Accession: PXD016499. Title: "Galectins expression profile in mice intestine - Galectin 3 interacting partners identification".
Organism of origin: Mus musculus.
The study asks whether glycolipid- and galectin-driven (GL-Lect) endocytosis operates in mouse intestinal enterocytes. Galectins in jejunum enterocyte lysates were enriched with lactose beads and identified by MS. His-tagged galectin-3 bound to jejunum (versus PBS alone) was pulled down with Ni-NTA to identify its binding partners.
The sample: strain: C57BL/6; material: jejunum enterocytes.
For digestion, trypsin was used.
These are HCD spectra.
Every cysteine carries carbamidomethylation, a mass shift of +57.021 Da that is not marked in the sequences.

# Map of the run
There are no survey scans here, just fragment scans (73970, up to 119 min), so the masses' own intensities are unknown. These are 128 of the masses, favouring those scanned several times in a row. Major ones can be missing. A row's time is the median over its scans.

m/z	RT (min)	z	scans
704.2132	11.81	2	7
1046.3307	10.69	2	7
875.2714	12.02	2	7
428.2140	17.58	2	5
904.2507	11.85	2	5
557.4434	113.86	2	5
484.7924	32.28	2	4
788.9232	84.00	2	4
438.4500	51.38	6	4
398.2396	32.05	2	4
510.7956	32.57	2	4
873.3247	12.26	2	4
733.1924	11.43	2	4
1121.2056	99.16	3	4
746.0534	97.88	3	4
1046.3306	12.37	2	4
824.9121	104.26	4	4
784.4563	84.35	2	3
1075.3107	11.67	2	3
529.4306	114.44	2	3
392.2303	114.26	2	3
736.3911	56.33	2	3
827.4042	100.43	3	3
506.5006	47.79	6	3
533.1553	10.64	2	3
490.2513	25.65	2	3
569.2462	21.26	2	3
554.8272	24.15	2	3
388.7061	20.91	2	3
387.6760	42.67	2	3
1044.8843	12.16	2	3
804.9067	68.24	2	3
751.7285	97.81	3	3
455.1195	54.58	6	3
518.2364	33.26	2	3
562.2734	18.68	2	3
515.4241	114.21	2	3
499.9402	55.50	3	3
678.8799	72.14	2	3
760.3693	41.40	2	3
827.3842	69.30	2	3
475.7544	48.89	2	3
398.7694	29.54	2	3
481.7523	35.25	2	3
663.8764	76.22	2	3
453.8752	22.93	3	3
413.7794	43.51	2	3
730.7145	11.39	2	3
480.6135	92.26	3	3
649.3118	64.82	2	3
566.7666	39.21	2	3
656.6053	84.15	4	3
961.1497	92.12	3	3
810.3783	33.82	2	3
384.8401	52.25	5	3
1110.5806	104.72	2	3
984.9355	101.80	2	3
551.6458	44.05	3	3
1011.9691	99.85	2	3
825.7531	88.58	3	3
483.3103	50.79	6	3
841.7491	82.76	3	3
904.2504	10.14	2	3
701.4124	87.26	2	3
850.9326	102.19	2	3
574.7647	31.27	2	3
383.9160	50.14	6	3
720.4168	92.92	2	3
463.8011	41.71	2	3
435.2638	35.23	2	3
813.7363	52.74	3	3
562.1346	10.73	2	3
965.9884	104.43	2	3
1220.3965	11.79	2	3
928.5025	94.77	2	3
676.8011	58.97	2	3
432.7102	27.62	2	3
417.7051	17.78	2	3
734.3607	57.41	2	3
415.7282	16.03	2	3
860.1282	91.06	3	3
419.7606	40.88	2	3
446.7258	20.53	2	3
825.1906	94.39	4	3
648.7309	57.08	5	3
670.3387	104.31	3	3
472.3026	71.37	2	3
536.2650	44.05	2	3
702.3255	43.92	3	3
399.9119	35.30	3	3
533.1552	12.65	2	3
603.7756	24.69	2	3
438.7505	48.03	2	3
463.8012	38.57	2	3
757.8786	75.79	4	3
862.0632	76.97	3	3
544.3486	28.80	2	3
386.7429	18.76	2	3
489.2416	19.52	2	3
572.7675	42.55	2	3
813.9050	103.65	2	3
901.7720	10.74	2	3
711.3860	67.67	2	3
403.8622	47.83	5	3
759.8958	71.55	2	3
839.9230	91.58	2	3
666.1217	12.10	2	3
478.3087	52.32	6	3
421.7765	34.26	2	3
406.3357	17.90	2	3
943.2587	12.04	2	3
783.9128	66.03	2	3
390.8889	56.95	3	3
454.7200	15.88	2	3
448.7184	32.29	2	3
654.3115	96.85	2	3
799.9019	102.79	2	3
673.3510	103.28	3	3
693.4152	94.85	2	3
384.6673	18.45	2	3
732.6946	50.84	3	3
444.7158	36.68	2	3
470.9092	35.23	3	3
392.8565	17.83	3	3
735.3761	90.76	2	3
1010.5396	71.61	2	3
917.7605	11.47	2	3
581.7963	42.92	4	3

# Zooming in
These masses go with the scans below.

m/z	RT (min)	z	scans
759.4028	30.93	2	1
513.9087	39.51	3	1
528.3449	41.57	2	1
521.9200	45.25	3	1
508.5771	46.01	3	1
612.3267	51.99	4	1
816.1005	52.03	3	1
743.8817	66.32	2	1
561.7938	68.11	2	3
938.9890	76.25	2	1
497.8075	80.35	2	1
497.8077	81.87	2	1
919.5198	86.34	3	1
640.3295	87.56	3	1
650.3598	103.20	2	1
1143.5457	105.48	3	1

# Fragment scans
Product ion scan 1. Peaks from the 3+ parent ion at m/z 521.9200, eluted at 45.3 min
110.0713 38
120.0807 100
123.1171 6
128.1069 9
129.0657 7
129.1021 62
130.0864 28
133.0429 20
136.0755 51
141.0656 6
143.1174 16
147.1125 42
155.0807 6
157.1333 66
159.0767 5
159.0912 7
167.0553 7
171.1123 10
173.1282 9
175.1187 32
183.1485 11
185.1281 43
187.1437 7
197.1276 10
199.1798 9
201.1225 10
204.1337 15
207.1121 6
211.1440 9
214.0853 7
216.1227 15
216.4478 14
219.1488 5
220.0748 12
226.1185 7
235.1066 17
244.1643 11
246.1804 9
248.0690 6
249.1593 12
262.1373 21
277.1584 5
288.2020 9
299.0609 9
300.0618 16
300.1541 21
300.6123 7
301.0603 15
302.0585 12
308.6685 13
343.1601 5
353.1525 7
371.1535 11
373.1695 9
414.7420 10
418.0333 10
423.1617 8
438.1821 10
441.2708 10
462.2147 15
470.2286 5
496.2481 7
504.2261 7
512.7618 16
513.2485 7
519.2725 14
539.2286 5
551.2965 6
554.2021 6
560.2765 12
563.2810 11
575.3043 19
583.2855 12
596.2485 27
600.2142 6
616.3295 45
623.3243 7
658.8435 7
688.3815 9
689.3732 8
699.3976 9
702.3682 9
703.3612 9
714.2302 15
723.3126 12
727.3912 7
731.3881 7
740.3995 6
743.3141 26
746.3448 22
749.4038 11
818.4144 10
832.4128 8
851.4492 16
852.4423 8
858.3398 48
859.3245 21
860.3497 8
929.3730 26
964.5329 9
Assignment: CSASGHLYILAEDK - confident
What each peak is: y1 at 147.1125; y2 at 262.1373; y4 at 462.2147; y5 at 575.3043; y6 at 688.3815; y7 at 851.4492; y8 at 964.5329; y9²⁺ at 551.2965; y11²⁺ at 623.3243; y12²⁺ at 658.8435; y13²⁺ at 702.3682; b2 at 248.0690; b6 at 600.2142; b6²⁺ at 300.6123; y1-H2O at 129.1021; y1-NH3 at 130.0864; y3-H2O at 373.1695; b8-H2O at 858.3398; a1 at 133.0429; a2 at 220.0748; internal-ASGH at 353.1525; immonium H at 110.0713; immonium Y at 136.0755
Probably mixed in: LADFGTCMK, charge 2, m/z 521.74; its peaks: b2 at 185.1281; b3 at 300.1541; y3 at 438.1821; y4 at 539.2286; y5 at 596.2485; y6 at 743.3141

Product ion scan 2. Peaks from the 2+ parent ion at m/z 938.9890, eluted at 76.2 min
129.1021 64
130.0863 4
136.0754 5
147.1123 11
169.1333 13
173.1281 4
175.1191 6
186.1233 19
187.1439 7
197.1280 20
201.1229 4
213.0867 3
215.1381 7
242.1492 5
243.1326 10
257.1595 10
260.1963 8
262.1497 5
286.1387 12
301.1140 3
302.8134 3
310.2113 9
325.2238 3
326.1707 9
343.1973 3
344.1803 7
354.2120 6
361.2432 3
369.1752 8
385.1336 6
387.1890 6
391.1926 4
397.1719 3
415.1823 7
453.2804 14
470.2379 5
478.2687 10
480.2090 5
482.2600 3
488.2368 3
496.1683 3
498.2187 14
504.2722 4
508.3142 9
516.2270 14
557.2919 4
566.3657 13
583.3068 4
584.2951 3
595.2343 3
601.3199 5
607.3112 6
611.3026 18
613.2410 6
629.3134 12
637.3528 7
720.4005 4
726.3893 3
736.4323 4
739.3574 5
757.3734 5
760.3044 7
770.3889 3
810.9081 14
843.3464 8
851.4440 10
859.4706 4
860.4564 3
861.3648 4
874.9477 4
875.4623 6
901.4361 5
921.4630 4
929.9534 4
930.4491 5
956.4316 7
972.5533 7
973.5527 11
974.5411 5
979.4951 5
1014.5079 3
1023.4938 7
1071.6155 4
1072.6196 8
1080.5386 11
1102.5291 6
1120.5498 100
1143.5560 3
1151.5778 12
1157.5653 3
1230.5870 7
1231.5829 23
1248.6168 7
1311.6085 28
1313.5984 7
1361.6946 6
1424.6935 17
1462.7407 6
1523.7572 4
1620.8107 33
Assignment: AGKPVICATQMLESMIK - confident
What each peak is: y1 at 147.1123; y2 at 260.1963; y4 at 478.2687; y5 at 607.3112; y6 at 720.4005; y7 at 851.4440; y8 at 979.4951; y9 at 1080.5386; y10 at 1151.5778; y11 at 1311.6085; y12 at 1424.6935; y13 at 1523.7572; y14 at 1620.8107; y14²⁺ at 810.9081; y15²⁺ at 874.9477; b3 at 257.1595; b4 at 354.2120; b5 at 453.2804; b6 at 566.3657; b7 at 726.3893; b11 at 1157.5653; y1-H2O at 129.1021; y1-NH3 at 130.0863; internal-PVI at 310.2113; internal-KPV at 325.2238; internal-PVIC at 470.2379
Probably mixed in: GDLETLQPGDDVEFTIK, charge 2, m/z 938.96; its peaks: b3 at 286.1387; y3 at 361.2432; b4 at 415.1823; y4 at 508.3142; b5 at 516.2270; b6 at 629.3134; y5 at 637.3528; b7 at 757.3734; y9 at 1023.4938; y10 at 1120.5498; y12 at 1361.6946; y13 at 1462.7407

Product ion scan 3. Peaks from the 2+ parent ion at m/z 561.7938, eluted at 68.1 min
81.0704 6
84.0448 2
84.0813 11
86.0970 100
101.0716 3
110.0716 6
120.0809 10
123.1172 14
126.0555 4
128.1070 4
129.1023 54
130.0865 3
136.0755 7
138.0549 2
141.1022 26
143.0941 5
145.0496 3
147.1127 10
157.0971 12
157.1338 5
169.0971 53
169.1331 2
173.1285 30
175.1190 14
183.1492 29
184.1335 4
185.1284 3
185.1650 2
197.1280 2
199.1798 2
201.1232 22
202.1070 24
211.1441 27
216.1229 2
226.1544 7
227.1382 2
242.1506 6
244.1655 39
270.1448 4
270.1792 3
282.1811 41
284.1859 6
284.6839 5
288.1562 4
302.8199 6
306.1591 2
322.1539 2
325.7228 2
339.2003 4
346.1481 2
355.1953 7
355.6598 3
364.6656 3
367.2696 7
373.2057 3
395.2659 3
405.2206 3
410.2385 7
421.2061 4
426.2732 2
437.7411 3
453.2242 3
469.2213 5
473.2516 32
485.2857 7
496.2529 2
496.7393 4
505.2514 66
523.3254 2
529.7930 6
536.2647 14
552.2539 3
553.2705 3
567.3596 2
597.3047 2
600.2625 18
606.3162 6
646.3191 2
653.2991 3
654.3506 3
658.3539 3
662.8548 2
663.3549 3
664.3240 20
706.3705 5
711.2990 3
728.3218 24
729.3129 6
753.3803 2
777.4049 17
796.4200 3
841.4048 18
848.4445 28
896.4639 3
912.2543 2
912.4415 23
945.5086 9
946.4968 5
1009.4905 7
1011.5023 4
Assignment: LPALQMFM[Oxidation]R - possible; alternatively LPALQM[Oxidation]FMR - unlikely
The site of the modification is ambiguous.
What each peak is (best match): y1 at 175.1190; y2 at 322.1539; y3 at 469.2213; y4 at 600.2625; y5 at 728.3218; y5²⁺ at 364.6656; y6 at 841.4048; y6²⁺ at 421.2061; y7 at 912.4415; y8 at 1009.4905; y8²⁺ at 505.2514; b2 at 211.1441; b3 at 282.1811; b4 at 395.2659; b5 at 523.3254; y4-CH4SO at 536.2647; y5-CH4SO at 664.3240; y5-NH3 at 711.2990; y6-CH4SO at 777.4049; y7-CH4SO at 848.4445; y8-CH4SO²⁺ at 473.2516; y8-NH3²⁺ at 496.7393; a2 at 183.1492; a4 at 367.2696; precursor-CH4SO²⁺ at 529.7930; internal-PALQ at 410.2385; immonium Q-NH3 at 84.0448; immonium L/I at 86.0970; immonium Q at 101.0716; immonium F at 120.0809
Probably mixed in: GVISLSLNTHWVEPK, charge 3, m/z 560.64; its peaks: y1 at 147.1127; b2 at 157.0971; y2 at 244.1655; b3 at 270.1792; y3 at 373.2057; y5 at 658.3539; y7 at 896.4639

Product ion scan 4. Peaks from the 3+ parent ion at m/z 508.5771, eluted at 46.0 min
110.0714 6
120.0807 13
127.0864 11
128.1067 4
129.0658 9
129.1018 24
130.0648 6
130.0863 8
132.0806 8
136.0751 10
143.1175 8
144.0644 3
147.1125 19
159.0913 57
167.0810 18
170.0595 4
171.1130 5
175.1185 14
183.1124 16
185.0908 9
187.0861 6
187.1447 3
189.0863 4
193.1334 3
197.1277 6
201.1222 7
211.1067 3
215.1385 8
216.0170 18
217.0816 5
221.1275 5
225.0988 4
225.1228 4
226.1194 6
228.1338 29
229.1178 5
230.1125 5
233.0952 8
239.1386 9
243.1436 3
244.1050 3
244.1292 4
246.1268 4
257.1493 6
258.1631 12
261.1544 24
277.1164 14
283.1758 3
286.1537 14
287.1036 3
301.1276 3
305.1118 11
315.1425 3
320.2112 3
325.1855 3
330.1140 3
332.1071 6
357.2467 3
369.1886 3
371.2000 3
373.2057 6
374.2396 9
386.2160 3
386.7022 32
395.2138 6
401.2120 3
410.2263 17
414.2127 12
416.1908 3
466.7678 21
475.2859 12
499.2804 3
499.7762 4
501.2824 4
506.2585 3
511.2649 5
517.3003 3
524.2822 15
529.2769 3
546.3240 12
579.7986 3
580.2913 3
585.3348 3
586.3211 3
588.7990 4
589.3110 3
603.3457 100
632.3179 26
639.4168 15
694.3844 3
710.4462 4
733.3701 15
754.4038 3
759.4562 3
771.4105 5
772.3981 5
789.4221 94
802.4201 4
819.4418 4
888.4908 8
Assignment: EMSEDLPYEVRR - probable
What each peak is: y1 at 175.1185; y6 at 819.4418; y6²⁺ at 410.2263; y7²⁺ at 466.7678; y8²⁺ at 524.2822; y9²⁺ at 588.7990; y10²⁺ at 632.3179; y6-NH3 at 802.4201; y9-H2O²⁺ at 579.7986; y9-NH3²⁺ at 580.2913; b3-H2O at 330.1140; a2 at 233.0952; immonium Y at 136.0751

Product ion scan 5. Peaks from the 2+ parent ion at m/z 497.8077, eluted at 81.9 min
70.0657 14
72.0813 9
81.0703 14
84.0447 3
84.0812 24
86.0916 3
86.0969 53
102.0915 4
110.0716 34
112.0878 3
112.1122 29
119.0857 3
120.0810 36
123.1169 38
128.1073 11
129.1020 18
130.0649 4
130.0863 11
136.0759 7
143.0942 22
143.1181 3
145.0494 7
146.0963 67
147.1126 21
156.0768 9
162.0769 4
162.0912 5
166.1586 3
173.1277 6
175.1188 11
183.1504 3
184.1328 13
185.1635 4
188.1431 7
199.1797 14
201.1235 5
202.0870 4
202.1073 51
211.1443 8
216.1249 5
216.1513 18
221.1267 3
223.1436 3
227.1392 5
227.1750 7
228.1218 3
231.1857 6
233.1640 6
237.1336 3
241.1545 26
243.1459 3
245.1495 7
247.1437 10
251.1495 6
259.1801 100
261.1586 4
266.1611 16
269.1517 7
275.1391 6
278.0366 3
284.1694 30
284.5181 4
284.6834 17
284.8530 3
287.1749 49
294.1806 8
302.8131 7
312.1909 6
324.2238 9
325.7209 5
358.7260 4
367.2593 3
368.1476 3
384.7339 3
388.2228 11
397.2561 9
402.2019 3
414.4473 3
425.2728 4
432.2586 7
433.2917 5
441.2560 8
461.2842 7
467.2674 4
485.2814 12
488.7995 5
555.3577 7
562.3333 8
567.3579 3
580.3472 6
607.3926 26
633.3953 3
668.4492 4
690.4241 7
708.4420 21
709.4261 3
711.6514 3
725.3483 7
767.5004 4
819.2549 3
Assignment: [Delta:H(2)C(2)]-IFTPLLHK - likely
What each peak is: y1 at 147.1126; y2 at 284.1694; y3 at 397.2561; y5 at 607.3926; y6 at 708.4420; b2 at 287.1749; b3 at 388.2228; y1-H2O at 129.1020; y1-NH3 at 130.0863; y2-H2O at 266.1611; y6-H2O at 690.4241; b4-H2O at 467.2674; b5-H2O at 580.3472; a1 at 112.1122; a2 at 259.1801; precursor-H2O²⁺ at 488.7995; internal-PL-CO at 183.1504; internal-LL-CO at 199.1797; internal-PL at 211.1443; internal-LL at 227.1750; internal-LH at 251.1495; internal-TPL-H2O at 294.1806; internal-TPL at 312.1909; internal-TPLL at 425.2728; internal-PLLH at 461.2842; immonium P at 70.0657; immonium K-NH3 at 84.0812; immonium L/I at 86.0969; immonium H at 110.0716; immonium F at 120.0810

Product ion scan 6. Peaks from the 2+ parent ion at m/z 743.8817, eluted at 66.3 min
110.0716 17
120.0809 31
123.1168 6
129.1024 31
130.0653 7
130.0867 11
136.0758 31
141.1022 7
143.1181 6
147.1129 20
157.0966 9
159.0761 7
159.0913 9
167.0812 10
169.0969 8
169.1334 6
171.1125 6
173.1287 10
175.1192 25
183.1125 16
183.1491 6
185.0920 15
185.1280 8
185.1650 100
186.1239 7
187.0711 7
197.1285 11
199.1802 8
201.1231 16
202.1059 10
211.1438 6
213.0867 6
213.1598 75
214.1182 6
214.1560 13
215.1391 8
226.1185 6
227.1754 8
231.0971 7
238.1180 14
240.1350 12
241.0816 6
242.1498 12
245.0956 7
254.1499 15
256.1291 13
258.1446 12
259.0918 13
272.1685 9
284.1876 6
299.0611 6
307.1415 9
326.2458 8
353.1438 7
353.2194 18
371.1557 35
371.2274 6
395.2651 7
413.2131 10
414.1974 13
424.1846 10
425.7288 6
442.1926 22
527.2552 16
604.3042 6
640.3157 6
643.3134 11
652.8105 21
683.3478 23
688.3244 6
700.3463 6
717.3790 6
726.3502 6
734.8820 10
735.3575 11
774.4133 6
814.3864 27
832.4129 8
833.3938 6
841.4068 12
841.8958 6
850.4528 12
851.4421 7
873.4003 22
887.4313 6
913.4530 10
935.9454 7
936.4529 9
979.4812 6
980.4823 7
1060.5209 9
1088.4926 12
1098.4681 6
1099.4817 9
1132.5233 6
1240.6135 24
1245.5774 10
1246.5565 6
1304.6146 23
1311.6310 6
Assignment: QIIEDNPLGSLCK - probable
What each peak is: y1 at 147.1129; y2 at 307.1415; y7 at 774.4133; y10 at 1132.5233; b2 at 242.1498; y1-H2O at 129.1024; y1-NH3 at 130.0867; a2 at 214.1560; precursor-NH3²⁺ at 735.3575

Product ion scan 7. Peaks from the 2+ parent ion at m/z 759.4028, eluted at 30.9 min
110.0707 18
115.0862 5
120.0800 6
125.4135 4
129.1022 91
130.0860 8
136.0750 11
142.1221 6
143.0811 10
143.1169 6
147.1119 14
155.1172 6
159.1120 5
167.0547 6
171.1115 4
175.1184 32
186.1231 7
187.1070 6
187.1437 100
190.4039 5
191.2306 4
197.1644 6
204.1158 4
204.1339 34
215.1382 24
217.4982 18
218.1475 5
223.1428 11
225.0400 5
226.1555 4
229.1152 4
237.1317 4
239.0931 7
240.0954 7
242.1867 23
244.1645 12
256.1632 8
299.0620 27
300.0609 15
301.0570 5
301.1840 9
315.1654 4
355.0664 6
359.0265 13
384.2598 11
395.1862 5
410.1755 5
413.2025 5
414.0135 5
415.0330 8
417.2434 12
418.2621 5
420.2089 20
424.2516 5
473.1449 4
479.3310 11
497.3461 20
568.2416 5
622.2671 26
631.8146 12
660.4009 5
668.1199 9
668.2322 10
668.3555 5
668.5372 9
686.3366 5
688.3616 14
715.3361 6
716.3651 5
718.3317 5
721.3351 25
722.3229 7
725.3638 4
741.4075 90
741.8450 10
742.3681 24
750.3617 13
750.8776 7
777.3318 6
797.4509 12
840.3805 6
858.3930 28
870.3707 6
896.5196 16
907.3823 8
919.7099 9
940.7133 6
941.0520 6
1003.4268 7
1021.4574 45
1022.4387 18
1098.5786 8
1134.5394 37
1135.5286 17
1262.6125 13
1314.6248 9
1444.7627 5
Assignment: AALKLYHVSDSEGK - confident
What each peak is: y1 at 147.1119; y2 at 204.1339; y4 at 420.2089; y6 at 622.2671; y7 at 721.3351; y8 at 858.3930; y9 at 1021.4574; y10 at 1134.5394; y11 at 1262.6125; y11²⁺ at 631.8146; y12²⁺ at 688.3616; b2 at 143.0811; b3 at 256.1632; b4 at 384.2598; b5 at 497.3461; b6 at 660.4009; b8 at 896.5196; b10 at 1098.5786; b13²⁺ at 686.3366; y1-H2O at 129.1022; y1-NH3 at 130.0860; y2-H2O at 186.1231; y2-NH3 at 187.1070; y3-H2O at 315.1654; y8-H2O at 840.3805; b5-H2O at 479.3310; a2 at 115.0862; precursor-NH3²⁺ at 750.8776; immonium H at 110.0707; immonium Y at 136.0750

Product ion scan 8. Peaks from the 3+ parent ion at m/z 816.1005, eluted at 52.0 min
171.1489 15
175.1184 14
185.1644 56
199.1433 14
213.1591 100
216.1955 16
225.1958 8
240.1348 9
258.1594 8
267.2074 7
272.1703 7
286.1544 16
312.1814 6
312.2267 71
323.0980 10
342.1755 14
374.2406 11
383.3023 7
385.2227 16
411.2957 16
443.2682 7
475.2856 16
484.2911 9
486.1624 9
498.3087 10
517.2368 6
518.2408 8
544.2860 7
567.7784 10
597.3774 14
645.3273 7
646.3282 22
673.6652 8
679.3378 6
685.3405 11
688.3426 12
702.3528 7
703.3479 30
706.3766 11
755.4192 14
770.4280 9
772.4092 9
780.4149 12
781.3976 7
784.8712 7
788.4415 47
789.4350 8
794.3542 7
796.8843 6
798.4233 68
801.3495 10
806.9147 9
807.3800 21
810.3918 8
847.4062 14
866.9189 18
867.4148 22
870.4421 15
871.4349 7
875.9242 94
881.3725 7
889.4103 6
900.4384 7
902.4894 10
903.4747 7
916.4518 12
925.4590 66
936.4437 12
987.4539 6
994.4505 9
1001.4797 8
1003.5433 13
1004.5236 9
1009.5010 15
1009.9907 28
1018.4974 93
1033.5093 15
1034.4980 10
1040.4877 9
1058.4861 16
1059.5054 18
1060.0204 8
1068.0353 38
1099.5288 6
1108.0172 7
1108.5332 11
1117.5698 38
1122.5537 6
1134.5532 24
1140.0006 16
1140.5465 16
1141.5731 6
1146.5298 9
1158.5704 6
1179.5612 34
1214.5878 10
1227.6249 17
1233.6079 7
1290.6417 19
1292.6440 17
Assignment: IVVVWVGTNNHSHTAEQVTGGIK - confident
What each peak is: y4 at 374.2406; y5 at 475.2856; y9 at 902.4894; y10 at 1003.5433; y12 at 1227.6249; y15²⁺ at 796.8843; y16²⁺ at 847.4062; y17²⁺ at 875.9242; y18²⁺ at 925.4590; y19²⁺ at 1018.4974; y20²⁺ at 1068.0353; y21²⁺ at 1117.5698; b2 at 213.1591; b3 at 312.2267; b4 at 411.2957; b5 at 597.3774; y17-H2O²⁺ at 866.9189; y17-NH3²⁺ at 867.4148; y18-H2O²⁺ at 916.4518; y19-H2O²⁺ at 1009.5010; y19-NH3²⁺ at 1009.9907; y20-NH3²⁺ at 1059.5054; y22-NH3²⁺ at 1158.5704; b12-NH3²⁺ at 645.3273; b22-H2O²⁺ at 1141.5731; a2 at 185.1644; a4 at 383.3023; internal-VV-CO at 171.1489; internal-VV at 199.1433; internal-VW-CO at 258.1594; internal-VW at 286.1544; internal-VVW at 385.2227; internal-VVVW at 484.2911

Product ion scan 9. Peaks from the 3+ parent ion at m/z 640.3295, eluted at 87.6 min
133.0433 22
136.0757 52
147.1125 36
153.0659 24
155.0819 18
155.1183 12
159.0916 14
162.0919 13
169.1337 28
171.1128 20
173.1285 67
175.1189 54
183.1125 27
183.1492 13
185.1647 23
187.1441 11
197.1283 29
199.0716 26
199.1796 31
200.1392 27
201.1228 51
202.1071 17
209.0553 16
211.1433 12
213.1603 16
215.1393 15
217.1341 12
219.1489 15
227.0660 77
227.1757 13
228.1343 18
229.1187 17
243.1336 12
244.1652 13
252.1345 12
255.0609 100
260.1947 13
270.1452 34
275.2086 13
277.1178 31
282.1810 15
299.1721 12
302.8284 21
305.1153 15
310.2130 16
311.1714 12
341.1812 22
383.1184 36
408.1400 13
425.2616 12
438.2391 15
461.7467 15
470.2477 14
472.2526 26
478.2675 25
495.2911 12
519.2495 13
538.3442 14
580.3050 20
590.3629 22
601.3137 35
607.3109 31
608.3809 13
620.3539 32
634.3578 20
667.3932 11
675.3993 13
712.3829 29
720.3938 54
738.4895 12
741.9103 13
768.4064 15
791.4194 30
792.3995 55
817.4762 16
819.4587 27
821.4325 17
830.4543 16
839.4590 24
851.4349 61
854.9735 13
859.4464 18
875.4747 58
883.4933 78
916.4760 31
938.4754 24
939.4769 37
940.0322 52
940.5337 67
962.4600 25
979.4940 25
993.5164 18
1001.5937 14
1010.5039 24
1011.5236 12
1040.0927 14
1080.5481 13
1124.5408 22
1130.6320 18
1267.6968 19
Relative to scan 2, the neutral mass is about 42.00 Da heavier. Recurring here: scan 2's y1, y2, y4, y5, y6, y7, y8 and y9. Moved by the same mass: that scan's b5 to 495.2911, b6 to 608.3809, b7 to 768.4064.
Assignment: [Acetyl]-AGKPVICATQMLESMIK - probable
What each peak is: y1 at 147.1125; y2 at 260.1947; y4 at 478.2675; y5 at 607.3109; y6 at 720.3938; y7 at 851.4349; y8 at 979.4940; y9 at 1080.5481; b3 at 299.1721; b5 at 495.2911; b6 at 608.3809; b7 at 768.4064; y8-NH3 at 962.4600; b2-H2O at 153.0659; b6-H2O at 590.3629; b8-H2O at 821.4325; b9-H2O²⁺ at 461.7467; immonium C(cam) at 133.0433

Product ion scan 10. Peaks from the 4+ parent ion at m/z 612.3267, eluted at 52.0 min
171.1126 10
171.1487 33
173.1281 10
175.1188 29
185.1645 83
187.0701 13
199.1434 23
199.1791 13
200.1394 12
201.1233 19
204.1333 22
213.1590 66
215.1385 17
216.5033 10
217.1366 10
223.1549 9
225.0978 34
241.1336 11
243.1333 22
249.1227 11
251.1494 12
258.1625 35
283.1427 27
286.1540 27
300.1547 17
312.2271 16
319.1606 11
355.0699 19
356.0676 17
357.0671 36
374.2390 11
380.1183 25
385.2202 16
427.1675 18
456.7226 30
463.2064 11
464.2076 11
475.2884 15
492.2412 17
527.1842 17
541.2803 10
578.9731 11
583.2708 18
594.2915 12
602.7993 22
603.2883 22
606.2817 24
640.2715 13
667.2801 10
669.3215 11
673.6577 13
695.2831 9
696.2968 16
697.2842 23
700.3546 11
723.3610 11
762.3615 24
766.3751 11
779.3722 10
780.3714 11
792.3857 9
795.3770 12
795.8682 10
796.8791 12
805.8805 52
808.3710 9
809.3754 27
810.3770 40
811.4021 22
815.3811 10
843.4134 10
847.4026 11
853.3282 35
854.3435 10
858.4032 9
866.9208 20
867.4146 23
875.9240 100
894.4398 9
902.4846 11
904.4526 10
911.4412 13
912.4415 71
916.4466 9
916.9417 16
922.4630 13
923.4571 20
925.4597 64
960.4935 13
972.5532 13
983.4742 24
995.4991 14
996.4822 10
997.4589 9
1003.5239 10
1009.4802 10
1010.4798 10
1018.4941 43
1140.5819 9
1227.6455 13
The same neutral mass as scan 8, at another charge and at about the same time. Recurring here: that scan's y9, y10, y12, y15²⁺, y16²⁺, y17²⁺, y18²⁺ and y19²⁺.
Assignment: IVVVWVGTNNHSHTAEQVTGGIK - confident
What each peak is: y4 at 374.2390; y5 at 475.2884; y9 at 902.4846; y10 at 1003.5239; y11 at 1140.5819; y12 at 1227.6455; y15²⁺ at 796.8791; y16²⁺ at 847.4026; y17²⁺ at 875.9240; y18²⁺ at 925.4597; y19²⁺ at 1018.4941; b2 at 213.1590; b3 at 312.2271; y17-H2O²⁺ at 866.9208; y17-NH3²⁺ at 867.4146; y18-H2O²⁺ at 916.4466; y18-NH3²⁺ at 916.9417; y19-H2O²⁺ at 1009.4802; a2 at 185.1645; internal-VVW at 385.2202; internal-HSHT at 463.2064

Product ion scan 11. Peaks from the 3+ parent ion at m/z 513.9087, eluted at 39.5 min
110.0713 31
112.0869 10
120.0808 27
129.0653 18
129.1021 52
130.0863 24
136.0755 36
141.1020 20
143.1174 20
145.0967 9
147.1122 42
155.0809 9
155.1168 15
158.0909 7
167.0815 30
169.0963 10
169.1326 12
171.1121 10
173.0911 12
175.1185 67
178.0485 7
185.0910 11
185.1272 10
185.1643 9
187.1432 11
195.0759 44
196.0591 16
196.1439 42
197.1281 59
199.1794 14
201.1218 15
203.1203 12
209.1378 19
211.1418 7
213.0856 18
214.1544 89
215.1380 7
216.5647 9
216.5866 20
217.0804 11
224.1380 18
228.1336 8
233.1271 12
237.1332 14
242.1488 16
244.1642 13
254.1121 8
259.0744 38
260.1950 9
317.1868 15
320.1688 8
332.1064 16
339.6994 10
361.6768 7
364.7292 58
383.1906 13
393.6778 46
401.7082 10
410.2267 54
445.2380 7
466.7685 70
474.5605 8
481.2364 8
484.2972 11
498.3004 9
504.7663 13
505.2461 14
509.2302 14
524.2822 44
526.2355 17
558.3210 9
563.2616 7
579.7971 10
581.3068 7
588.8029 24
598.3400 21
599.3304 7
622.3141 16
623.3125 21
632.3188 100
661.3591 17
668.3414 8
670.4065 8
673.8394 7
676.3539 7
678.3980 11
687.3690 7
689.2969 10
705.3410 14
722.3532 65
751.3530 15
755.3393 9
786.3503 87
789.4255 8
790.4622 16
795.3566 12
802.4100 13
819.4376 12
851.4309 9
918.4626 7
Relative to scan 4, the neutral mass is about 15.99 Da heavier. Recurring here: scan 4's y1, y6²⁺, y7²⁺, y8²⁺, y9²⁺ and y10²⁺.
Assignment: EM[Oxidation]SEDLPYEVRR - confident
What each peak is: y1 at 175.1185; y6²⁺ at 410.2267; y7²⁺ at 466.7685; y8²⁺ at 524.2822; y9²⁺ at 588.8029; y10²⁺ at 632.3188; y1-NH3 at 158.0909; y9-H2O²⁺ at 579.7971; y10-H2O²⁺ at 623.3125; b2-CH4SO at 213.0856; b2-H2O at 259.0744; internal-SED at 332.1064; immonium R-NH3 at 112.0869; immonium Y at 136.0755

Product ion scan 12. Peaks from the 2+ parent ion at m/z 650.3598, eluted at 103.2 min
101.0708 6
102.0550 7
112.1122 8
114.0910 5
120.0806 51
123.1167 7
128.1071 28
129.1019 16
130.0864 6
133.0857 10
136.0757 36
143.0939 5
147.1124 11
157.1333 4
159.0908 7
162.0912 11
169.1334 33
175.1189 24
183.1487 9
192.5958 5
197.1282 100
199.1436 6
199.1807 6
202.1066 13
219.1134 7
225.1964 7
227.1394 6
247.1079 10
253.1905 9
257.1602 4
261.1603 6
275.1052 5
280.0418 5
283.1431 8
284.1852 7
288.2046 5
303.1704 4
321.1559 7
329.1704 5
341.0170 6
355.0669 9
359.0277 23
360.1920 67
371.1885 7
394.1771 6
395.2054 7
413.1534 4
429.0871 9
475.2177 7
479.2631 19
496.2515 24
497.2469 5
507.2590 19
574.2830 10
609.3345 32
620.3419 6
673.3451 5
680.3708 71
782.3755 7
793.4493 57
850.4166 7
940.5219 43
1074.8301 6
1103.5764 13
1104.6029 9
Assignment: [Delta:H(2)C(2)]-LGYFLALTGYR - probable
What each peak is: y1 at 175.1189; y3 at 395.2054; y4 at 496.2515; y5 at 609.3345; y6 at 680.3708; y7 at 793.4493; y8 at 940.5219; y9 at 1103.5764; b2 at 197.1282; b3 at 360.1920; b4 at 507.2590; b5 at 620.3419; y2-NH3 at 321.1559; a1 at 112.1122; a2 at 169.1334; a4 at 479.2631; internal-FL at 261.1603; immonium F at 120.0806; immonium Y at 136.0757

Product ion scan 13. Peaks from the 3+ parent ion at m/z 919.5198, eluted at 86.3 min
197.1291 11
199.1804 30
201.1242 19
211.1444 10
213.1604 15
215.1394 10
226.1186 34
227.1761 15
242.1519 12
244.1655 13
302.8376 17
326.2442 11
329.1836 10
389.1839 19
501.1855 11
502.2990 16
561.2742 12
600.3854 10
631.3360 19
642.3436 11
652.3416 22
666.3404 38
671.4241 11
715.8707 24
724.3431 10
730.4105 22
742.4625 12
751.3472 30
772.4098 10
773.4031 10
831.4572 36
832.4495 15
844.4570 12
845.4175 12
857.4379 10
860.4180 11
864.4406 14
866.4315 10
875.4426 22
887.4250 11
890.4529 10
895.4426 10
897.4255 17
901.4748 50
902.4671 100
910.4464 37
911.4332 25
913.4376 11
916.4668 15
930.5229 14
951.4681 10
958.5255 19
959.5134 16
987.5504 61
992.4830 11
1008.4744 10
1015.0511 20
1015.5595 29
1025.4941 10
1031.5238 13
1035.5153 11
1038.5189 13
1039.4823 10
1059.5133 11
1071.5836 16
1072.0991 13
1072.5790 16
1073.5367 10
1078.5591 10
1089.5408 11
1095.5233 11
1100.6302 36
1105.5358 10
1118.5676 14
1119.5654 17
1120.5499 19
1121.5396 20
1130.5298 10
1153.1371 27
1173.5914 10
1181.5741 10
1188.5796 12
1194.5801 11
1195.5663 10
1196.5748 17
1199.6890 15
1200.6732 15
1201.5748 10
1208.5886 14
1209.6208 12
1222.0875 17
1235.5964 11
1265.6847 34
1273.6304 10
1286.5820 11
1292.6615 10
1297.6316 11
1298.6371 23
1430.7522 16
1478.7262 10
Assignment: ILPQYIFNSRDPIVIGVTVEAGQVK - confident
What each peak is: y5 at 502.2990; y6 at 631.3360; y7 at 730.4105; y8 at 831.4572; y9 at 930.5229; y10 at 987.5504; y11 at 1100.6302; y12 at 1199.6890; y19²⁺ at 1015.0511; y20²⁺ at 1071.5836; y21²⁺ at 1153.1371; y23²⁺ at 1265.6847; b2 at 227.1761; a2 at 199.1804; internal-IVI at 326.2442; internal-PQY at 389.1839; y19²⁺ isotope at 1015.5595

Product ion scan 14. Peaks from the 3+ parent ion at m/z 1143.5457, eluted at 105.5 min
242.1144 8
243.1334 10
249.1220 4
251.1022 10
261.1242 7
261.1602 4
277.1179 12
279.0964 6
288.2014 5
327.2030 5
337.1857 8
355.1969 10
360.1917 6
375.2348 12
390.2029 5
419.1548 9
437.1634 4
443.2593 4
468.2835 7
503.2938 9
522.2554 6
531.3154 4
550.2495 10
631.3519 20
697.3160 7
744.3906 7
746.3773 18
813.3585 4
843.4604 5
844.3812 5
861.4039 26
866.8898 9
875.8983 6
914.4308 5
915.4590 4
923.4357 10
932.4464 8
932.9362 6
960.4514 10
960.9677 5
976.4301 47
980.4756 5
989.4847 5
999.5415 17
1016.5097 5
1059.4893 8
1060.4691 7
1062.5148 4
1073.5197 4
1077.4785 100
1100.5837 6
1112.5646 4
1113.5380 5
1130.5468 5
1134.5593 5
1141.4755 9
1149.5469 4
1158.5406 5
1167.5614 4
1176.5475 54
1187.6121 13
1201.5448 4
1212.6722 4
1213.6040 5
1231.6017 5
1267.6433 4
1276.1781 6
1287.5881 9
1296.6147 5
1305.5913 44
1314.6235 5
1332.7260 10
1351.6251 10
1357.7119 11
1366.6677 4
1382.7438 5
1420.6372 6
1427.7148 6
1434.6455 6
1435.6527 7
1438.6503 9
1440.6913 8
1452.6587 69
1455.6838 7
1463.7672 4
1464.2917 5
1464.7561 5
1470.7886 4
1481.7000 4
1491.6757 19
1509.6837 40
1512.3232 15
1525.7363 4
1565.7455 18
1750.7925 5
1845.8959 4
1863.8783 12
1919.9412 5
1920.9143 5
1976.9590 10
Assignment: DYTGLFFCHPLSAPGSLIFEVTDDDQQSLR - confident
What each peak is: y2 at 288.2014; y3 at 375.2348; y4 at 503.2938; y5 at 631.3519; y6 at 746.3773; y7 at 861.4039; y8 at 976.4301; y9 at 1077.4785; y10 at 1176.5475; y11 at 1305.5913; y12 at 1452.6587; y13 at 1565.7455; y17 at 1919.9412; b2 at 279.0964; b4 at 437.1634; b5 at 550.2495; b6 at 697.3160; b7 at 844.3812; b9 at 1141.4755; b11 at 1351.6251; b12 at 1438.6503; b13 at 1509.6837; b16 at 1750.7925; b16²⁺ at 875.8983; b17 at 1863.8783; b17²⁺ at 932.4464; b18 at 1976.9590; b19²⁺ at 1062.5148; y10-H2O at 1158.5406; y11-H2O at 1287.5881; y12-H2O at 1434.6455; b4-H2O at 419.1548; b12-H2O at 1420.6372; b13-H2O at 1491.6757; b16-H2O²⁺ at 866.8898; b17-H2O²⁺ at 923.4357; b21-H2O²⁺ at 1167.5614; a2 at 251.1022; a5 at 522.2554; internal-PGS at 242.1144; internal-FE-CO at 249.1220; internal-LF at 261.1602; internal-FE at 277.1179; internal-PGSL at 355.1969; internal-IFE at 390.2029; internal-PGSLI at 468.2835; y12-H2O isotope at 1435.6527

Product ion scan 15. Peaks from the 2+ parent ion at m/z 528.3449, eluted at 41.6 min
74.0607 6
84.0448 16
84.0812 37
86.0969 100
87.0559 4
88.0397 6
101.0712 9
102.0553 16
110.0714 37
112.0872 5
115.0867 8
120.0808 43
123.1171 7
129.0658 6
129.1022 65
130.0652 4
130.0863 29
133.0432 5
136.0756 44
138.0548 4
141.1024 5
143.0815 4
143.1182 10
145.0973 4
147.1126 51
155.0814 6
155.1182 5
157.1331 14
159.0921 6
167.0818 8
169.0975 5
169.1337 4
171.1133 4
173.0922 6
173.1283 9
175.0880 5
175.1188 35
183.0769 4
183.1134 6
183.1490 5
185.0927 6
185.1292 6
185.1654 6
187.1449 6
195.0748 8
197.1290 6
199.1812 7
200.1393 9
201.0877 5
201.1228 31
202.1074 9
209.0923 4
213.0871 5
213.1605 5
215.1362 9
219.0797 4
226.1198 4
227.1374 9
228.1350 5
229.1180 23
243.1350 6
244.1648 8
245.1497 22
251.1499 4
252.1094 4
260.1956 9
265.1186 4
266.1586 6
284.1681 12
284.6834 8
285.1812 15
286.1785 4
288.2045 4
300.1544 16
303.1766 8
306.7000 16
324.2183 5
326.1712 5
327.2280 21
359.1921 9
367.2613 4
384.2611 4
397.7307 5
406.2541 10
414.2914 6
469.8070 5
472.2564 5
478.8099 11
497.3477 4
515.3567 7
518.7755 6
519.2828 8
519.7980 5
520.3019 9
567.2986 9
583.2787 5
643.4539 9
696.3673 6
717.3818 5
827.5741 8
Assignment: VEAIKAALLK - confident
What each peak is: y1 at 147.1126; y2 at 260.1956; y5 at 515.3567; y6 at 643.4539; y8 at 827.5741; y8²⁺ at 414.2914; y9²⁺ at 478.8099; b2 at 229.1180; b3 at 300.1544; y1-H2O at 129.1022; y1-NH3 at 130.0863; y9-H2O²⁺ at 469.8070; a2 at 201.1228; internal-AIKA at 384.2611; immonium E-H2O at 84.0448; immonium K-NH3 at 84.0812; immonium L/I at 86.0969; immonium E at 102.0553

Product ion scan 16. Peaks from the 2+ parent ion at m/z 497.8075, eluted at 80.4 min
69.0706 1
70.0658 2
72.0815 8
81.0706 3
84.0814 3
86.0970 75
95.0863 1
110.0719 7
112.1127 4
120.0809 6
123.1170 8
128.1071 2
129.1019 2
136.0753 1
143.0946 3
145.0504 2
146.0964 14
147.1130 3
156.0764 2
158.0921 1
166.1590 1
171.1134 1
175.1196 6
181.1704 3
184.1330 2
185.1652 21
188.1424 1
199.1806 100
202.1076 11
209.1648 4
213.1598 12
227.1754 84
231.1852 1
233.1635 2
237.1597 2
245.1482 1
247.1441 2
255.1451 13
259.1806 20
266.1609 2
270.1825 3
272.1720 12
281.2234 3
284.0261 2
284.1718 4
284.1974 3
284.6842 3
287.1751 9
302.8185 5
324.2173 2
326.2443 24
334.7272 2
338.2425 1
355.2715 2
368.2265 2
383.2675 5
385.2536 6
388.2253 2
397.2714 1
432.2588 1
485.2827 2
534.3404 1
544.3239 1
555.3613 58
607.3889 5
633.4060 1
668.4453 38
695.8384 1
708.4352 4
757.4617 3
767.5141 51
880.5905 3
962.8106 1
Assignment: [Delta:H(2)C(2)]-IFTPLLHK - unlikely
What each peak is: y1 at 147.1130; y2 at 284.1718; y5 at 607.3889; y6 at 708.4352; b2 at 287.1751; b3 at 388.2253; b4 at 485.2827; y1-H2O at 129.1019; y2-H2O at 266.1609; a1 at 112.1127; a2 at 259.1806; immonium P at 70.0658; immonium K-NH3 at 84.0814; immonium L/I at 86.0970; immonium H at 110.0719; immonium F at 120.0809

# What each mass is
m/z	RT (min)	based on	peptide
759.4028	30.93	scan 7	AALKLYHVSDSEGK
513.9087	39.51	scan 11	EM[Oxidation]SEDLPYEVRR
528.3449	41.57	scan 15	VEAIKAALLK
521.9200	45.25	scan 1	CSASGHLYILAEDK
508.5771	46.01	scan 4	EMSEDLPYEVRR
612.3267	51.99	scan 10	IVVVWVGTNNHSHTAEQVTGGIK
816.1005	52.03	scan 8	IVVVWVGTNNHSHTAEQVTGGIK
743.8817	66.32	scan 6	QIIEDNPLGSLCK
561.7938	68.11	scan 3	LPALQMFM[Oxidation]R (site uncertain)
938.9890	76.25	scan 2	AGKPVICATQMLESMIK
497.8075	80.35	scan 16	[Delta:H(2)C(2)]-IFTPLLHK (only a guess)
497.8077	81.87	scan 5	[Delta:H(2)C(2)]-IFTPLLHK (uncertain)
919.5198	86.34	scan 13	ILPQYIFNSRDPIVIGVTVEAGQVK
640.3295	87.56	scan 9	[Acetyl]-AGKPVICATQMLESMIK
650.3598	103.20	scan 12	[Delta:H(2)C(2)]-LGYFLALTGYR
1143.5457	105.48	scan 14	DYTGLFFCHPLSAPGSLIFEVTDDDQQSLR